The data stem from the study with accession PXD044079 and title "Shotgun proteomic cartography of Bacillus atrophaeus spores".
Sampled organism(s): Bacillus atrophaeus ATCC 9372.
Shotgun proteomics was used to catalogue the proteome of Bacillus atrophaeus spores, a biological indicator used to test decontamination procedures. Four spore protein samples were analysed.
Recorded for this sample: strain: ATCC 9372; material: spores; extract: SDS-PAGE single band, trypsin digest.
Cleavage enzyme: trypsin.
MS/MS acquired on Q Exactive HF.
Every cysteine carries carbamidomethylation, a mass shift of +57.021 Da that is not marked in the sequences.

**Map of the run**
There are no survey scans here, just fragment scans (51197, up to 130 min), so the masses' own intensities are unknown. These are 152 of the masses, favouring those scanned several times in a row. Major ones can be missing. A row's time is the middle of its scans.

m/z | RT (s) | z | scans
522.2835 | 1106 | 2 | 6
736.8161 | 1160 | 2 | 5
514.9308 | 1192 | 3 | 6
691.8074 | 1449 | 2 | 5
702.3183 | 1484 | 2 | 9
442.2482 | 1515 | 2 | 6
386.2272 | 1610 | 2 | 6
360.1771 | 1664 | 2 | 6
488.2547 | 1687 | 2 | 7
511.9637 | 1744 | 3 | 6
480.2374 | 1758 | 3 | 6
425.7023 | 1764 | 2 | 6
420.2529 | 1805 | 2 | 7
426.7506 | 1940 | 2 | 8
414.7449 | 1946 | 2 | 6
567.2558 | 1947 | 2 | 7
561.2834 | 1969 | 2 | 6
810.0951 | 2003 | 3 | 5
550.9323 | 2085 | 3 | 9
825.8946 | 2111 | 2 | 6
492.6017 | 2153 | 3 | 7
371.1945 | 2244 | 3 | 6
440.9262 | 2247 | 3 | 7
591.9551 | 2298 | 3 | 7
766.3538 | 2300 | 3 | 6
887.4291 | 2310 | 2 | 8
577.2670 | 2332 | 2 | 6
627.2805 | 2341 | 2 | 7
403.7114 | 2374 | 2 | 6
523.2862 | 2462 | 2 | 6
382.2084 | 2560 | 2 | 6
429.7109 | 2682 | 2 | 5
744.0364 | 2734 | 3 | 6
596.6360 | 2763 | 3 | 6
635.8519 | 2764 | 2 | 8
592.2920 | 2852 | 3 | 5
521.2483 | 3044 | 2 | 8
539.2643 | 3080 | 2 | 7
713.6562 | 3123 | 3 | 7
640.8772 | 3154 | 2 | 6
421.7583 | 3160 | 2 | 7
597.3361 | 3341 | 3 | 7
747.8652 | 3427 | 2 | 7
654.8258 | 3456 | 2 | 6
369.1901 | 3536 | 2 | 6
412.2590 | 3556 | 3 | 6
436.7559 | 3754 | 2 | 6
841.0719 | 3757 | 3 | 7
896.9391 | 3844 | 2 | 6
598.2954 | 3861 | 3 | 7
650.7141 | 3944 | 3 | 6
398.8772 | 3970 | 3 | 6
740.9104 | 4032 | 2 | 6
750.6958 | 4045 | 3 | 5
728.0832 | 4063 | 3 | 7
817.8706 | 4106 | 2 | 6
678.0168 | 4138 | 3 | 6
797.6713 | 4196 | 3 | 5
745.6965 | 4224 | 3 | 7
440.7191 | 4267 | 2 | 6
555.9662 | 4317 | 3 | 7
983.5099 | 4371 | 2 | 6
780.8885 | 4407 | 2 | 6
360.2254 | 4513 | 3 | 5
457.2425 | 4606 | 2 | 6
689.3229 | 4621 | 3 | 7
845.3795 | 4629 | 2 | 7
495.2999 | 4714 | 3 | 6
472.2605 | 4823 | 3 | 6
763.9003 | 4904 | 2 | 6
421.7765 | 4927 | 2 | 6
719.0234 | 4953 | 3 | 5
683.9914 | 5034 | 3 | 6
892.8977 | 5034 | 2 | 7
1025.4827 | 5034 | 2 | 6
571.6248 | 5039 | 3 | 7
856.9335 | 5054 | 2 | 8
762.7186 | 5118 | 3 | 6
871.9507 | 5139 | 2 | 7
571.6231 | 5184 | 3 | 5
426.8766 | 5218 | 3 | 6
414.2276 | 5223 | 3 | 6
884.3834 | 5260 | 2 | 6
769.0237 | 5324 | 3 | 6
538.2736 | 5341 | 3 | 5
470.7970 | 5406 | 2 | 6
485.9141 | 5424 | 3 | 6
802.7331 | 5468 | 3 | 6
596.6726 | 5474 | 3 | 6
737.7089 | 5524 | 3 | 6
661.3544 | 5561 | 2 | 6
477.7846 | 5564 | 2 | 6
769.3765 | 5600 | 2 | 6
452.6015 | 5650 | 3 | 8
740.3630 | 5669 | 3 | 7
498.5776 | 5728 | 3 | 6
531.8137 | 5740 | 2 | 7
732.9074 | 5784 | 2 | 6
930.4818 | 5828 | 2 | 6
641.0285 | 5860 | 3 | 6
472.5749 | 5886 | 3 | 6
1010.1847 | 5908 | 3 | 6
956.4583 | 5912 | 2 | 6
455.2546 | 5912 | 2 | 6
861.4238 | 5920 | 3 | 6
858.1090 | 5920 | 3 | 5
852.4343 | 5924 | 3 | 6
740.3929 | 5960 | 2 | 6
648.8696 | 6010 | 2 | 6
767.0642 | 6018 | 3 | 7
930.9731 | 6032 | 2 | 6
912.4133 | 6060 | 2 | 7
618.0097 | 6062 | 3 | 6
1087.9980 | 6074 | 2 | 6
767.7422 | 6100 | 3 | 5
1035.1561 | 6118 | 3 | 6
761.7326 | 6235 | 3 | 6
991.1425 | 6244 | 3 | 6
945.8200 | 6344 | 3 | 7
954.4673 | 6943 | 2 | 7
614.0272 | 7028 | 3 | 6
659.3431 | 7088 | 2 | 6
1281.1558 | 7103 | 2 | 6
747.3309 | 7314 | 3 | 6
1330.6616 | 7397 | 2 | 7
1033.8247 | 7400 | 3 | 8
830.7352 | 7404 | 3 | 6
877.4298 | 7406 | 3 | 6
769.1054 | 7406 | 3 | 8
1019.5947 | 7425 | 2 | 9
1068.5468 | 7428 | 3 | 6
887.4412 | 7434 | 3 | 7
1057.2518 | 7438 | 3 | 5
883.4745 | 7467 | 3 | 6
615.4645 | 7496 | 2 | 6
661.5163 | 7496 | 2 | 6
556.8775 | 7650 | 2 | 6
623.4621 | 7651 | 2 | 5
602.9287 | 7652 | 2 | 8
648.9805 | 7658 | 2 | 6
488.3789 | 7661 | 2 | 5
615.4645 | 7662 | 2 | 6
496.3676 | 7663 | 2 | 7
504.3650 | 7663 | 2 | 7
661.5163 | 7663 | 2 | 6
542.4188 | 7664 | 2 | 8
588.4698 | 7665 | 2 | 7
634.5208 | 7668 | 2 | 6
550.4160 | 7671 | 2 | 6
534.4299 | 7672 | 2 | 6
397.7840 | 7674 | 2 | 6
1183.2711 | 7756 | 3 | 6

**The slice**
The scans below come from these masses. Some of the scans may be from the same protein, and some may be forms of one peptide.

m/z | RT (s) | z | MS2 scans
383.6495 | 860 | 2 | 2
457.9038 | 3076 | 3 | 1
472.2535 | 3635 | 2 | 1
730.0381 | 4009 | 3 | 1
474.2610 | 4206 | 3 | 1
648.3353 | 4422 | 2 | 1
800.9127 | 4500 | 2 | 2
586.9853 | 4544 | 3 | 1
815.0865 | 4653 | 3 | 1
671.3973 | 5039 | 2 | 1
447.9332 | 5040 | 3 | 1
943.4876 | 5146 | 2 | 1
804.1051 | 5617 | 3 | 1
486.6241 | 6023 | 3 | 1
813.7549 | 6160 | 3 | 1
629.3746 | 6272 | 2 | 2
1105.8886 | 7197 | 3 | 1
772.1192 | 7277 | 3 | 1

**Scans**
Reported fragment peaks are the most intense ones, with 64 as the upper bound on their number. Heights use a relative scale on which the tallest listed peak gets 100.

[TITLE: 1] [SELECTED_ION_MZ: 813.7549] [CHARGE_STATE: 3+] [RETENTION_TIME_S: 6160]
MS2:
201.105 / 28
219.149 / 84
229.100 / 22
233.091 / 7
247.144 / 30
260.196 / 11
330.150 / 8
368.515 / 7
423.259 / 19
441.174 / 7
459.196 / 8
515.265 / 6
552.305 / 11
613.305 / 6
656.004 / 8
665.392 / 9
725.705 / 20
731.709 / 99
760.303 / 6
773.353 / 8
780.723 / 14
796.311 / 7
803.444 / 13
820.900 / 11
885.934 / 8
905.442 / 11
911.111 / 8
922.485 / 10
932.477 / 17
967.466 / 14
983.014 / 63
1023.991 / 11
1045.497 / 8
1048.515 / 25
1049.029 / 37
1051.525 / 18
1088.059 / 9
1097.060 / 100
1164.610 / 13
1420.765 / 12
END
Candidate: VFPMTEEGKQKLEQELEYLK 99%
Protein: Transcription elongation factor GreA (greA, A0ABM5LZL2)
Peaks accounted for:
260.20  y2
423.26  y3
552.31  y4
665.39  y5
922.49  y7
1051.53  y8
1164.61  y9
1420.77  y11
803.44  y13²⁺
932.48  y15²⁺
983.01  y16²⁺
1048.52  y17²⁺
1097.06  y18²⁺
731.71  y18³⁺
247.14  b2
1088.06  y18-H2O²⁺
219.15  a2
201.11  internal PM-CO
229.10  internal PM
330.15  internal PMT

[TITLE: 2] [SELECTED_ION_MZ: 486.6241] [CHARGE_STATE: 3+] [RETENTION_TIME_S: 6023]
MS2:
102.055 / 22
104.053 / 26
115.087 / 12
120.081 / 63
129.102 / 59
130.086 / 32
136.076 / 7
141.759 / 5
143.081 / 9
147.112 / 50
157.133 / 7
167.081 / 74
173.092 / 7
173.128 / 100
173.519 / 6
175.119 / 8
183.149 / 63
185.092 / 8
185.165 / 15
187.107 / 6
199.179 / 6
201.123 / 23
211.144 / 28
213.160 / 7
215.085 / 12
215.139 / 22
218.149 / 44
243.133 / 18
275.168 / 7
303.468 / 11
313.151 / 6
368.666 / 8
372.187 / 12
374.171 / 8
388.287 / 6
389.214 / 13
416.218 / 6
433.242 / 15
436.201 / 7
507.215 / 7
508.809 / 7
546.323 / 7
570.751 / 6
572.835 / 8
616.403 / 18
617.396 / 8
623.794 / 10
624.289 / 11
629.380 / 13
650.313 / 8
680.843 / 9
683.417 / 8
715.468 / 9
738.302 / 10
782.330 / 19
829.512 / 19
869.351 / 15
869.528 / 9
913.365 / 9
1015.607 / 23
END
Candidate: SLLESVNVLDKIK 99%
Protein: Dihydrolipoyl dehydrogenase (acoL, A0ABN3Z835)
Peaks accounted for:
147.11  y1
388.29  y3
616.40  y5
715.47  y6
829.51  y7
1015.61  y9
572.84  y10²⁺
629.38  y11²⁺
201.12  b2
129.10  y1-H2O
130.09  y1-NH3
173.13  a2
102.06  E immonium

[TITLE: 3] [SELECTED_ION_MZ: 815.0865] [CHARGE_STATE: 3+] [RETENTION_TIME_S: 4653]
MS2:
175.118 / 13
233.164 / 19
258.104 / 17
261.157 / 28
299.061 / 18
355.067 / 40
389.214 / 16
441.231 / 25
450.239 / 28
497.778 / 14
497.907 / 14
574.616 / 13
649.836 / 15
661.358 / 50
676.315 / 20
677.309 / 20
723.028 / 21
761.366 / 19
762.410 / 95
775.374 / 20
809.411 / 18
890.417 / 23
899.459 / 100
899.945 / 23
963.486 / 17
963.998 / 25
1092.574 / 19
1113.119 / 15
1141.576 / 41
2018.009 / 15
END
Candidate: LFQEKLEEEGVEIHTSASLQR 90%
Protein: Dihydrolipoyl dehydrogenase (acoL, A0ABN3Z835)
Peaks accounted for:
175.12  y1
661.36  y6
762.41  y7
899.46  y8
450.24  y8²⁺
1141.58  y10
963.49  y17²⁺
261.16  b2
389.21  b3
441.23  y8-H2O²⁺
497.78  y9-H2O²⁺
233.16  a2
809.41  precursor-NH3³⁺
258.10  internal QE

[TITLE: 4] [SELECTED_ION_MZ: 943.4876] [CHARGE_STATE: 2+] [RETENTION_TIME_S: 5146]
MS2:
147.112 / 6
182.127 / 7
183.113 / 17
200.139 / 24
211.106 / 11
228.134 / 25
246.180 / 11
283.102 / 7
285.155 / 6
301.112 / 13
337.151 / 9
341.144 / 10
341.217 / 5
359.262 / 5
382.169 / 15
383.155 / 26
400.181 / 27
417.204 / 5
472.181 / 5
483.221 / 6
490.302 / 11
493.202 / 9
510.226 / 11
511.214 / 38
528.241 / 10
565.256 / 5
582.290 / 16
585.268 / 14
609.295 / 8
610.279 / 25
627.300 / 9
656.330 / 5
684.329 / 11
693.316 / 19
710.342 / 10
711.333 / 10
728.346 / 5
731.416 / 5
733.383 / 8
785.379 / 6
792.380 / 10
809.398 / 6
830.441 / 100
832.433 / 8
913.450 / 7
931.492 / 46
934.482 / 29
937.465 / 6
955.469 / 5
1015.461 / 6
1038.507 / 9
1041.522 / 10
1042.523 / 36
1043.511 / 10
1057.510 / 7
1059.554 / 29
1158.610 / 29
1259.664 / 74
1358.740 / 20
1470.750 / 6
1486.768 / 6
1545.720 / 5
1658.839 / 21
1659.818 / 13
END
Candidate: QVGDQVTVQTPGGEMLVK 99%
Protein: Transcription elongation factor GreA (greA, A0ABM5LZL2)
Peaks accounted for:
147.11  y1
246.18  y2
359.26  y3
490.30  y4
733.38  y7
830.44  y8
931.49  y9
1059.55  y10
1158.61  y11
1259.66  y12
1358.74  y13
1486.77  y14
1658.84  y16
228.13  b2
285.16  b3
400.18  b4
528.24  b5
627.30  b6
728.35  b7
955.47  b9
1041.52  y10-H2O
1042.52  y10-NH3
211.11  b2-NH3
382.17  b4-H2O
383.16  b4-NH3
510.23  b5-H2O
511.21  b5-NH3
609.30  b6-H2O
610.28  b6-NH3
710.34  b7-H2O
711.33  b7-NH3
937.47  b9-H2O
1038.51  b10-H2O
200.14  a2
934.48  precursor-H2O²⁺
301.11  internal GDQ
341.14  internal PGGE
472.18  internal PGGEM
585.27  internal PGGEML

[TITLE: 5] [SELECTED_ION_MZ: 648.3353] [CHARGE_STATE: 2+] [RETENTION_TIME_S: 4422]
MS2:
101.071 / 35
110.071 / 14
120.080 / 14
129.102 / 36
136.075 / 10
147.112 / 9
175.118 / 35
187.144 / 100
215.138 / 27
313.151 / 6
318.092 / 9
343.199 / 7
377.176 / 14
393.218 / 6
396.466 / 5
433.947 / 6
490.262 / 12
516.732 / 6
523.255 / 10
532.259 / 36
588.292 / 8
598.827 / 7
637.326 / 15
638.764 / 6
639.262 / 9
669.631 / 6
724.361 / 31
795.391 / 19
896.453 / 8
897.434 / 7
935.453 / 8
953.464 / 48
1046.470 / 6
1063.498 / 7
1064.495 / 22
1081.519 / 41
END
Candidate: TIQGTASFLSDR 99%
Protein: Dihydrolipoyl dehydrogenase (acoL, A0ABN3Z835)
Peaks accounted for:
175.12  y1
377.18  y3
490.26  y4
637.33  y5
724.36  y6
795.39  y7
896.45  y8
953.46  y9
1081.52  y10
215.14  b2
343.20  b3
935.45  y9-H2O
1064.50  y10-NH3
532.26  y10-H2O²⁺
187.14  a2
101.07  Q immonium
120.08  F immonium

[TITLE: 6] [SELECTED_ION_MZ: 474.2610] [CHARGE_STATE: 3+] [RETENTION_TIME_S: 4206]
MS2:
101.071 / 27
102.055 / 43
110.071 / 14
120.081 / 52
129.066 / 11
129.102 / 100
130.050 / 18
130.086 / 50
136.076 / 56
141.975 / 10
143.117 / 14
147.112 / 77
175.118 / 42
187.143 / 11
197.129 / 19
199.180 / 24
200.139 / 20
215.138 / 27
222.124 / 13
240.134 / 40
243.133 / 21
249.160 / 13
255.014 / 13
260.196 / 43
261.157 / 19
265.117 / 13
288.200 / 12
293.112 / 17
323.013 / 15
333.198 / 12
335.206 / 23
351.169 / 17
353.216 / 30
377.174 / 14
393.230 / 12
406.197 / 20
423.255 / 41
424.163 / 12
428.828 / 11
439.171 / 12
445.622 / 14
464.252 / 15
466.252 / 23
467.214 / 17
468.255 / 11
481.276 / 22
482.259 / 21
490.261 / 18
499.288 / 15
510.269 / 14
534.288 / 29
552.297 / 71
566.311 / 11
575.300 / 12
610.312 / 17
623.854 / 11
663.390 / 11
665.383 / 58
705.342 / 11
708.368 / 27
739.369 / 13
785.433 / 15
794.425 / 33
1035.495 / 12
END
Compared with scan 1, this peptide measures about 1018.48 Da lighter. The peaks in common include scan 1's y2, y3, y4 and y5.
Candidate: QKLEQELEYLK 99%
Protein: Transcription elongation factor GreA (greA, A0ABM5LZL2)
Peaks accounted for:
147.11  y1
260.20  y2
423.26  y3
552.30  y4
665.38  y5
333.20  y5²⁺
794.43  y6
499.29  b4
129.10  y1-H2O
130.09  y1-NH3
534.29  y4-H2O
240.13  b2-NH3
120.08  b2-H2O²⁺
353.22  b3-NH3
481.28  b4-H2O
482.26  b4-NH3
610.31  b5-NH3
739.37  b6-NH3
101.07  a1
468.26  precursor-H2O³⁺
215.14  internal LE-CO
243.13  internal LE
265.12  internal EY-CO
293.11  internal EY
406.20  internal LEY
102.06  E immonium
136.08  Y immonium

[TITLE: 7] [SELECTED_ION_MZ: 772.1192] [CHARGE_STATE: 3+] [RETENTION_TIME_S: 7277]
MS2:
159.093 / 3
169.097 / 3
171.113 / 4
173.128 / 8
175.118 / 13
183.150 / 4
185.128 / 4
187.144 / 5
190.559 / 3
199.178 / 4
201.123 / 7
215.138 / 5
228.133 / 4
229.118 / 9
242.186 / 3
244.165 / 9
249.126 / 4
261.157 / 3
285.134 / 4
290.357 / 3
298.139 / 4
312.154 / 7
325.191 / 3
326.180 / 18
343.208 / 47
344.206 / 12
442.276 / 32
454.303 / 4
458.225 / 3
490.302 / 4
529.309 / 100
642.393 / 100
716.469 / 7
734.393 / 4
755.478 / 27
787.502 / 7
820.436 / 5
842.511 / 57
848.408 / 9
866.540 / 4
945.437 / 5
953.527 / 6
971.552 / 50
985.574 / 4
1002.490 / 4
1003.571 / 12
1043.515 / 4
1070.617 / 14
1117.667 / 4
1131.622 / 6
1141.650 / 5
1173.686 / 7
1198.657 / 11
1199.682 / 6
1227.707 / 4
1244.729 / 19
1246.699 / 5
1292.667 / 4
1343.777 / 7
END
Candidate: LKLFTIAESLGAVESLISVPAR 99%
Protein: Cystathionine beta-lyase (BATR1942_11340, A0ABN3ZB38)
Peaks accounted for:
175.12  y1
343.21  y3
442.28  y4
529.31  y5
642.39  y6
755.48  y7
842.51  y8
971.55  y9
1070.62  y10
1141.65  y11
1198.66  y12
242.19  b2
716.47  b6
787.50  b7
1003.57  b9
1173.69  b11
1244.73  b12
1343.78  b13
326.18  y3-NH3
953.53  y9-H2O
985.57  b9-H2O
1227.71  b12-NH3
169.10  internal PA
171.11  internal LG
173.13  internal SL-CO
185.13  internal IA
187.14  internal TI-CO
201.12  internal SL
215.14  internal TI
228.13  internal GAV
229.12  internal VE
261.16  internal LF
490.30  internal KLFT

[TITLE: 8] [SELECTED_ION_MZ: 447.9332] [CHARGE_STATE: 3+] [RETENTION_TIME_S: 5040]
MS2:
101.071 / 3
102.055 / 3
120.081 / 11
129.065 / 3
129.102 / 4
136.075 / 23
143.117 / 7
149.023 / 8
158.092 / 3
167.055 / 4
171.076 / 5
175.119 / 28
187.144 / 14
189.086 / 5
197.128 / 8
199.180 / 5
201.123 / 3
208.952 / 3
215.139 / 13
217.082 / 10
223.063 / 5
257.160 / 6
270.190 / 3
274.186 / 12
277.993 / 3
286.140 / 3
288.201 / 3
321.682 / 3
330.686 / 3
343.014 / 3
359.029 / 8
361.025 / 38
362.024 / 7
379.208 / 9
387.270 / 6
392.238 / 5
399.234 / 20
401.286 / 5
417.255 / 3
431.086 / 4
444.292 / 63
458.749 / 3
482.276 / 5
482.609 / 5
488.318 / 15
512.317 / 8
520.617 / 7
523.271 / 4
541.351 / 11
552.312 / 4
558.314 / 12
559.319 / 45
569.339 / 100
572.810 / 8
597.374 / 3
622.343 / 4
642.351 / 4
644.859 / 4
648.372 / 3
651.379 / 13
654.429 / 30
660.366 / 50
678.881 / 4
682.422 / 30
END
Candidate: RLELGITDGLVR 99%
Protein: Cystathionine beta-lyase (BATR1942_11340, A0ABN3ZB38)
Peaks accounted for:
175.12  y1
274.19  y2
387.27  y3
444.29  y4
559.32  y5
660.37  y6
330.69  y6²⁺
270.19  b2
399.23  b3
512.32  b4
569.34  b5
682.42  b6
392.24  b7²⁺
158.09  y1-NH3
257.16  y2-NH3
642.35  y6-H2O
321.68  y6-H2O²⁺
552.31  b5-NH3
654.43  a6
187.14  internal IT-CO
189.09  internal TD-CO
197.13  internal IT-H2O
215.14  internal IT
217.08  internal TD
286.14  internal DGL
102.06  E immonium

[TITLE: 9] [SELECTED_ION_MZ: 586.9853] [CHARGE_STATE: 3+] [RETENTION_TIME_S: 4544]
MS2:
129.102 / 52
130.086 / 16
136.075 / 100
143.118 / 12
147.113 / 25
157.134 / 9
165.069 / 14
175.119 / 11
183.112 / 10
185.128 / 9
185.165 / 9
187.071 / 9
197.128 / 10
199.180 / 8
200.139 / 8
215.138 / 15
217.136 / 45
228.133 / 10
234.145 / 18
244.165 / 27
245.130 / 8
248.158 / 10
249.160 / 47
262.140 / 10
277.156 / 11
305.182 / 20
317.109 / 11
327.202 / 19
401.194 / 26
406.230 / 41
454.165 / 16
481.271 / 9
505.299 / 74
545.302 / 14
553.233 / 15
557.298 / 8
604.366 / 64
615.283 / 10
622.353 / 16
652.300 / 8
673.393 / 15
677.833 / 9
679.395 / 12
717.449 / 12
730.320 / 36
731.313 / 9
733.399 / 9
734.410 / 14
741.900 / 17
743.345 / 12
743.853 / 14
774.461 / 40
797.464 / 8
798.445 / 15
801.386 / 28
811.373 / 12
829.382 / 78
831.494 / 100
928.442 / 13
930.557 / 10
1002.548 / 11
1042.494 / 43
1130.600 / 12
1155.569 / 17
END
Candidate: YLGGHSDVVGGLVVTASK 99%
Protein: Cystathionine beta-lyase (BATR1942_11340, A0ABN3ZB38)
Peaks accounted for:
147.11  y1
234.15  y2
305.18  y3
406.23  y4
505.30  y5
604.37  y6
717.45  y7
774.46  y8
831.49  y9
930.56  y10
741.90  y16²⁺
798.45  y17²⁺
277.16  b2
615.28  b6
730.32  b7
829.38  b8
928.44  b9
1042.49  b11
1155.57  b12
129.10  y1-H2O
130.09  y1-NH3
811.37  b8-H2O
249.16  a2
801.39  a8
228.13  internal LGG
327.20  internal VGGL
136.08  Y immonium

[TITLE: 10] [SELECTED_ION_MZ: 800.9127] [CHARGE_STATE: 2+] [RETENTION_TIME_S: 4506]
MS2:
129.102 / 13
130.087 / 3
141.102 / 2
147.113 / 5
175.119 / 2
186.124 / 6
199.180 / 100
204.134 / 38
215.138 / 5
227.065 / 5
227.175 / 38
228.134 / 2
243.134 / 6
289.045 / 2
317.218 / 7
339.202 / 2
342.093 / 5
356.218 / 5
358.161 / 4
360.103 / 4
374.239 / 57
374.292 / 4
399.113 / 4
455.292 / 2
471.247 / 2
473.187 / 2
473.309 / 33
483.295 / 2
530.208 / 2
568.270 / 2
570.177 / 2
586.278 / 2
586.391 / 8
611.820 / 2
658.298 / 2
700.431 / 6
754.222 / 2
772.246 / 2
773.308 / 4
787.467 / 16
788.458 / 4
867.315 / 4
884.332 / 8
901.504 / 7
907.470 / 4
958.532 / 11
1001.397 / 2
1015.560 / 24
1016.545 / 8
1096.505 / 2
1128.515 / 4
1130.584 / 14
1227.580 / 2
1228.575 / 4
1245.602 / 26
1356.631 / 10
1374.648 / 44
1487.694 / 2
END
Candidate: IIEDDGGNSNIVGLGK 99%
Protein: Transcription elongation factor GreA (greA, A0ABM5LZL2)
Peaks accounted for:
147.11  y1
204.13  y2
317.22  y3
374.24  y4
473.31  y5
586.39  y6
700.43  y7
787.47  y8
901.50  y9
958.53  y10
1015.56  y11
1130.58  y12
1245.60  y13
1374.65  y14
227.18  b2
356.22  b3
471.25  b4
586.28  b5
1128.52  b11
1227.58  b12
129.10  y1-H2O
130.09  y1-NH3
186.12  y2-H2O
1228.58  y13-NH3
1356.63  y14-H2O
199.18  a2
215.14  internal IE-CO
228.13  internal NI
243.13  internal IE
342.09  internal EDD-H2O
358.16  internal IED
360.10  internal EDD
473.19  internal IEDD

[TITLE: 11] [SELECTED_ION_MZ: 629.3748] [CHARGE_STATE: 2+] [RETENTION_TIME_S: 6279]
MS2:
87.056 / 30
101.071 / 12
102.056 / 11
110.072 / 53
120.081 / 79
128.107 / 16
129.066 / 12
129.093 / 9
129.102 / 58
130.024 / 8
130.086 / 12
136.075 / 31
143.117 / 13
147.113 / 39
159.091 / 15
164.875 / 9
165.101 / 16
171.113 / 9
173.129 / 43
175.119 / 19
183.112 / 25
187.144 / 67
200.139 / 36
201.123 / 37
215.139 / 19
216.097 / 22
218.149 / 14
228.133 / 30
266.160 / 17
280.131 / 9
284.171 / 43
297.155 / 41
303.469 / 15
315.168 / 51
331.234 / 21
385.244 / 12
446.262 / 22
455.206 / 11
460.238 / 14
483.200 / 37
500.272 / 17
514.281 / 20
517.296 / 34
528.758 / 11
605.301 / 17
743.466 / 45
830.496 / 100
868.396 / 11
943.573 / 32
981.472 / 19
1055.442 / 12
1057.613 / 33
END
Candidate: VTNLSLIADIAK 99%
Protein: Cystathionine beta-lyase (BATR1942_11340, A0ABN3ZB38)
Peaks accounted for:
147.11  y1
218.15  y2
331.23  y3
446.26  y4
517.30  y5
743.47  y7
830.50  y8
943.57  y9
1057.61  y10
201.12  b2
315.17  b3
129.10  y1-H2O
130.09  y1-NH3
200.14  y2-H2O
500.27  y5-NH3
183.11  b2-H2O
297.16  b3-H2O
173.13  a2
216.10  internal TN
228.13  internal NL
385.24  internal SLIA
87.06  N immonium

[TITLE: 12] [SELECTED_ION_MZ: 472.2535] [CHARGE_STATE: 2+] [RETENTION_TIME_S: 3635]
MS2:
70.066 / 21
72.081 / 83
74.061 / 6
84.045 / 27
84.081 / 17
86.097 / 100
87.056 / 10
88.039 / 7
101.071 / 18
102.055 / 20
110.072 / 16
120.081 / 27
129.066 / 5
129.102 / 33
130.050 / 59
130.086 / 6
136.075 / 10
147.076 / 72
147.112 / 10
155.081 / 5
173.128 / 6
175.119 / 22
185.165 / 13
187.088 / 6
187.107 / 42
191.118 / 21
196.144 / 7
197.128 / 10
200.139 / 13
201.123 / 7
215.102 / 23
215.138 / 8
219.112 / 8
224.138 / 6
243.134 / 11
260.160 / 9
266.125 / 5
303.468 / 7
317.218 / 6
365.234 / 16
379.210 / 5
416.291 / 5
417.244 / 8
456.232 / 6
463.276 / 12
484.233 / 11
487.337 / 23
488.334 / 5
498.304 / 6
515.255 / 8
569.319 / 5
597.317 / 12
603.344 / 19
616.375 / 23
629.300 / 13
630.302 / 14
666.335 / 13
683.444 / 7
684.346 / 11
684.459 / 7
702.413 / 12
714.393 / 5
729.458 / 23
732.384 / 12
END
Candidate: AFQHISLQ 99%
Protein: Adenine deaminase (ade, A0ABM5LVW2)
Peaks accounted for:
147.08  y1
260.16  y2
219.11  b2
484.23  b4
597.32  b5
684.35  b6
129.07  y1-H2O
130.05  y1-NH3
243.13  y2-NH3
666.34  b6-H2O
191.12  a2
456.23  a4
569.32  a5
379.21  internal QHI
84.05  Q-NH3 immonium
86.10  L/I immonium
101.07  Q immonium
110.07  H immonium
120.08  F immonium

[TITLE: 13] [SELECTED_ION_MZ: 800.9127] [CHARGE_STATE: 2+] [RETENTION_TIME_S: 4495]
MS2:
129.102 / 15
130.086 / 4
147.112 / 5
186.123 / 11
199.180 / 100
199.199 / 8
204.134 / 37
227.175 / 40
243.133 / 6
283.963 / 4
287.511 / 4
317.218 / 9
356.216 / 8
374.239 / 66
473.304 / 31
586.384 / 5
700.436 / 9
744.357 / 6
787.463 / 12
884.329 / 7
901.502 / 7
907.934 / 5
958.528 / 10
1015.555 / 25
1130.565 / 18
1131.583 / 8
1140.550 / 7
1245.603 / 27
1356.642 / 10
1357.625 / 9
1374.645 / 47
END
The same precursor as scan 10 and at about the same time. Recurring here: scan 10's y7, y8, y9, y10, y11, y12, y13 and y14.
Candidate: IIEDDGGNSNIVGLGK 99%
Protein: Transcription elongation factor GreA (greA, A0ABM5LZL2)
Peaks accounted for:
147.11  y1
204.13  y2
317.22  y3
374.24  y4
473.30  y5
586.38  y6
700.44  y7
787.46  y8
901.50  y9
958.53  y10
1015.56  y11
1130.57  y12
1245.60  y13
1374.65  y14
744.36  y15²⁺
227.18  b2
356.22  b3
129.10  y1-H2O
130.09  y1-NH3
186.12  y2-H2O
1356.64  y14-H2O
1357.63  y14-NH3
199.18  a2
243.13  internal IE

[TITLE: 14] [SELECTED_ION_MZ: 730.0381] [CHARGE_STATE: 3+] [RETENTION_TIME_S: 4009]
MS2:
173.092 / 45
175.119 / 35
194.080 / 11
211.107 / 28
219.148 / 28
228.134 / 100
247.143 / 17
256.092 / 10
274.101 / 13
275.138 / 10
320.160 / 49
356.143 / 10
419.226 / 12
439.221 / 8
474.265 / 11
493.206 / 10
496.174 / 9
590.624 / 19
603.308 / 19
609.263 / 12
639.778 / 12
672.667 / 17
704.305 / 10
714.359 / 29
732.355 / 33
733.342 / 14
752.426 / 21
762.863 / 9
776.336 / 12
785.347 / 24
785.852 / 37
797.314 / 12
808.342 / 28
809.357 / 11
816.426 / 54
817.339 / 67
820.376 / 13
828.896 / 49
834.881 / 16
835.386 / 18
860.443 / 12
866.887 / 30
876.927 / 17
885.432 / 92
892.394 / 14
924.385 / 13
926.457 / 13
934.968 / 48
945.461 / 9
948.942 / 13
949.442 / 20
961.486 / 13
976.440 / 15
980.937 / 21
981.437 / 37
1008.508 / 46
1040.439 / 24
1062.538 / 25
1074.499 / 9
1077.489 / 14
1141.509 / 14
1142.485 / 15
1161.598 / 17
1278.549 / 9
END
Candidate: TAFVLNDHEVTTKEEALDR 99%
Protein: Adenine deaminase (ade, A0ABM5LVW2)
Peaks accounted for:
175.12  y1
474.27  y4
603.31  y5
732.36  y6
860.44  y7
961.49  y8
1062.54  y9
1161.60  y10
714.36  y12²⁺
828.90  y14²⁺
885.43  y15²⁺
934.97  y16²⁺
1008.51  y17²⁺
672.67  y17³⁺
173.09  b2
320.16  b3
419.23  b4
762.86  y13-H2O²⁺
820.38  y14-NH3²⁺
876.93  y15-NH3²⁺
926.46  y16-NH3²⁺
496.17  internal NDHE

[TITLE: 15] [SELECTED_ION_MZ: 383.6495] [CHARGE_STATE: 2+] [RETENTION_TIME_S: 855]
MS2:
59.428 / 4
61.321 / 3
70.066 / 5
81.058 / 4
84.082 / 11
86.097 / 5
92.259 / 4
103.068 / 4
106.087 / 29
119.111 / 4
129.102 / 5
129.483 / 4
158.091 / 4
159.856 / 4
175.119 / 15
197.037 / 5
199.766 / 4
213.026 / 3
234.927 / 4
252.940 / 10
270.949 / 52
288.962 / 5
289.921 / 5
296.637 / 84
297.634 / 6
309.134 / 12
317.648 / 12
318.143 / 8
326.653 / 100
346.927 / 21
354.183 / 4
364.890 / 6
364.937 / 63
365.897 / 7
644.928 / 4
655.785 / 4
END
Candidate: no peptide assigned

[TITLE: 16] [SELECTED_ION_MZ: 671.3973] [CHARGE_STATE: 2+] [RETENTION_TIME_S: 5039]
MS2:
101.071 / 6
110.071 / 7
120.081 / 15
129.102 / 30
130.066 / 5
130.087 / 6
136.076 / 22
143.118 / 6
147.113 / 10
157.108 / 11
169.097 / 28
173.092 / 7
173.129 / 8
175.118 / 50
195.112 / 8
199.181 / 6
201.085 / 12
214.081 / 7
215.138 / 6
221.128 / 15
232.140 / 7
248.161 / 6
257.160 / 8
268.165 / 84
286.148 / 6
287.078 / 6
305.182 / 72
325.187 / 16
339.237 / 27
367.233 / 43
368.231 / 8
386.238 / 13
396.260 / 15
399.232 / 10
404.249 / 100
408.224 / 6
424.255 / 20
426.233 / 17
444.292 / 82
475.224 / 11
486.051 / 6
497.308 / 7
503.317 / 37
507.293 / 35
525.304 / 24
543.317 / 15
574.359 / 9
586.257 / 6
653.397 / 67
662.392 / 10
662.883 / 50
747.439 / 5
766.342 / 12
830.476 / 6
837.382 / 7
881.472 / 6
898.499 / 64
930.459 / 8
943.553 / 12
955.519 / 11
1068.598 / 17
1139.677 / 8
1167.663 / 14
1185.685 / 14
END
The same neutral mass as scan 8, in a different charge state and at about the same time. Recurring here: that scan's b3, y1 and y4.
Candidate: RLELGITDGLVR 99%
Protein: Cystathionine beta-lyase (BATR1942_11340, A0ABN3ZB38)
Peaks accounted for:
175.12  y1
444.29  y4
830.48  y8
943.55  y9
1185.69  y11
399.23  b3
898.50  b8
955.52  b9
1068.60  b10
1167.66  b11
157.11  y1-H2O
257.16  y2-NH3
881.47  b8-NH3
1139.68  a11
662.39  precursor-H2O²⁺
662.88  precursor-NH3²⁺

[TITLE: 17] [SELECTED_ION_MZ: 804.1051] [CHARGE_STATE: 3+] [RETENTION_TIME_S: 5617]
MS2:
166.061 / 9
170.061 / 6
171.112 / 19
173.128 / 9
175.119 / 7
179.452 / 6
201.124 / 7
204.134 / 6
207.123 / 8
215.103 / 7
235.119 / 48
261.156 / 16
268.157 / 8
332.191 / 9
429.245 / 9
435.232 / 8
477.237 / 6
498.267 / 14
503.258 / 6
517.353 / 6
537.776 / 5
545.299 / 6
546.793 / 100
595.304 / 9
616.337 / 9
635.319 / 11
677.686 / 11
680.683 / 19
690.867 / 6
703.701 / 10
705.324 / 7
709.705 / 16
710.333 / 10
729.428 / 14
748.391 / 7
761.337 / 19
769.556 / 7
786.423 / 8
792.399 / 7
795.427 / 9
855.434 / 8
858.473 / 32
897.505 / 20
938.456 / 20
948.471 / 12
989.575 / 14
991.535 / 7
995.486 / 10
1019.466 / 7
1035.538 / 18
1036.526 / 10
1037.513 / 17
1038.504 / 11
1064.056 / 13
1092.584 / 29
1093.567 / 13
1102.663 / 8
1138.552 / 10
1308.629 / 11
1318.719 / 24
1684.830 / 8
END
Candidate: AVLPHGVTTIITDPHEIANVAGGK 99%
Protein: Adenine deaminase (ade, A0ABM5LVW2)
Peaks accounted for:
204.13  y2
261.16  y3
332.19  y4
545.30  y6
616.34  y7
729.43  y8
858.47  y9
498.27  y10²⁺
1092.58  y11
546.79  y11²⁺
1308.63  y13
1064.06  y21²⁺
709.71  y21³⁺
171.11  b2
989.58  b10
1102.66  b11
1318.72  b13
595.30  y12-H2O²⁺
173.13  internal VT-CO
201.12  internal VT
207.12  internal PH-CO
235.12  internal PH

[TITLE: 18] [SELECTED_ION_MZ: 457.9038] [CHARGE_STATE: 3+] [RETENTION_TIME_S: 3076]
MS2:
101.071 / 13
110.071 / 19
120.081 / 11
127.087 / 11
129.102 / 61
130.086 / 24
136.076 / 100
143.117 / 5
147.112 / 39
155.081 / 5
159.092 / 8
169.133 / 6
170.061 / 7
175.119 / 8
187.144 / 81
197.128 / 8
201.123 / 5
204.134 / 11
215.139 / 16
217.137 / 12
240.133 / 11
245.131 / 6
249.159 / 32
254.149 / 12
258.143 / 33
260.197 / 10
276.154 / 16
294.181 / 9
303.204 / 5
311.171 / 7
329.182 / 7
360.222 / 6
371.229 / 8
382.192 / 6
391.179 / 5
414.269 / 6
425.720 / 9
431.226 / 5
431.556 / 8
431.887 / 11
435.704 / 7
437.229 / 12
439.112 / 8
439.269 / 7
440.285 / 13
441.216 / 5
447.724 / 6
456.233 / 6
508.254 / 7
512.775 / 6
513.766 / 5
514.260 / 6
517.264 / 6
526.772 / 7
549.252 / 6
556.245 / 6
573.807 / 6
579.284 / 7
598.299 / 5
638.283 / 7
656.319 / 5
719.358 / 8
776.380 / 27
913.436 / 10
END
Candidate: TLMIHGGITGDEK 99%
Protein: Cystathionine beta-lyase (BATR1942_11340, A0ABN3ZB38)
Peaks accounted for:
147.11  y1
276.15  y2
391.18  y3
549.25  y5
719.36  y7
776.38  y8
913.44  y9
513.77  y10²⁺
579.28  y11²⁺
215.14  b2
129.10  y1-H2O
130.09  y1-NH3
258.14  y2-H2O
197.13  b2-H2O
187.14  a2
329.18  internal GGIT
382.19  internal MIH
110.07  H immonium

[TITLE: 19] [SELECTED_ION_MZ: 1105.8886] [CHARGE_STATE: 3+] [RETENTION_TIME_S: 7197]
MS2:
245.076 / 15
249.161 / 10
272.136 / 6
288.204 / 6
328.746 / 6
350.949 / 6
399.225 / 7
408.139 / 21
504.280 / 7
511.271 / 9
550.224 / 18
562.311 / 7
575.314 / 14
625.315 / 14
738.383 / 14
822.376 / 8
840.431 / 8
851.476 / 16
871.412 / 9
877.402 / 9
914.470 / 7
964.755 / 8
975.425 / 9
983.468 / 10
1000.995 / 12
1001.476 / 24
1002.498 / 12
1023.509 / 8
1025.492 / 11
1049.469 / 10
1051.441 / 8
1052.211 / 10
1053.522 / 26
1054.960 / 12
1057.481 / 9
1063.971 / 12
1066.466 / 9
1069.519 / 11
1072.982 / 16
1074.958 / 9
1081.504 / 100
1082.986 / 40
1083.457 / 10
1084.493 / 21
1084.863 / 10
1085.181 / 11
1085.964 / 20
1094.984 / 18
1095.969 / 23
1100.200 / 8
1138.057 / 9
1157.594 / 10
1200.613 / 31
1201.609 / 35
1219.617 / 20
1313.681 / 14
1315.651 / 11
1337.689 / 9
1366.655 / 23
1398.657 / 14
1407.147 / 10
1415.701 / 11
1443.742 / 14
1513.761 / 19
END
Candidate: unknown

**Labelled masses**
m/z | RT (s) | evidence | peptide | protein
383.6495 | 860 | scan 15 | unknown | -
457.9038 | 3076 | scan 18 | TLMIHGGITGDEK | Cystathionine beta-lyase (A0ABN3ZB38)
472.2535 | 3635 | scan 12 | AFQHISLQ | ade
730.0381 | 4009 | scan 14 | TAFVLNDHEVTTKEEALDR | ade
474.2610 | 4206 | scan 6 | QKLEQELEYLK | greA
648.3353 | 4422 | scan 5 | TIQGTASFLSDR | acoL
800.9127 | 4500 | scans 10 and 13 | IIEDDGGNSNIVGLGK | greA
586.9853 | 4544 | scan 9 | YLGGHSDVVGGLVVTASK | Cystathionine beta-lyase (A0ABN3ZB38)
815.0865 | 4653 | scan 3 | LFQEKLEEEGVEIHTSASLQR | acoL
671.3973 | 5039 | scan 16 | RLELGITDGLVR | Cystathionine beta-lyase (A0ABN3ZB38)
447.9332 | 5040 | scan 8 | RLELGITDGLVR | Cystathionine beta-lyase (A0ABN3ZB38)
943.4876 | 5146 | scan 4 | QVGDQVTVQTPGGEMLVK | greA
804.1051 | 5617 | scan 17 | AVLPHGVTTIITDPHEIANVAGGK | ade
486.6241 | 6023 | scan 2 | SLLESVNVLDKIK | acoL
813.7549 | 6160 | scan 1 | VFPMTEEGKQKLEQELEYLK | greA
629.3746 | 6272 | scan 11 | VTNLSLIADIAK | Cystathionine beta-lyase (A0ABN3ZB38)
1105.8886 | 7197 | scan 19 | unknown | -
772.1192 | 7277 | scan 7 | LKLFTIAESLGAVESLISVPAR | Cystathionine beta-lyase (A0ABN3ZB38)

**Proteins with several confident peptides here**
- Scans 1, 4, 6, 10 and 13: 4 peptides of Transcription elongation factor GreA (greA, A0ABM5LZL2). These scans cover residues 6-25, 77-92 and 136-153 of its 158 residues.
- Scans 2, 3 and 5: 3 peptides of Dihydrolipoyl dehydrogenase (acoL, A0ABN3Z835). These scans cover residues 48-60, 107-118 and 217-237 of its 459 residues.
- Scans 7, 8, 9, 11, 16 and 18: 5 peptides of Cystathionine beta-lyase (BATR1942_11340, A0ABN3ZB38). These scans cover residues 5-17, 150-161, 196-213, 314-335 and 346-357 of its 379 residues.
- Scans 12, 14 and 17: 3 peptides of Adenine deaminase (ade, A0ABM5LVW2). These scans cover residues 91-114, 214-232 and 568-575 of its 575 residues.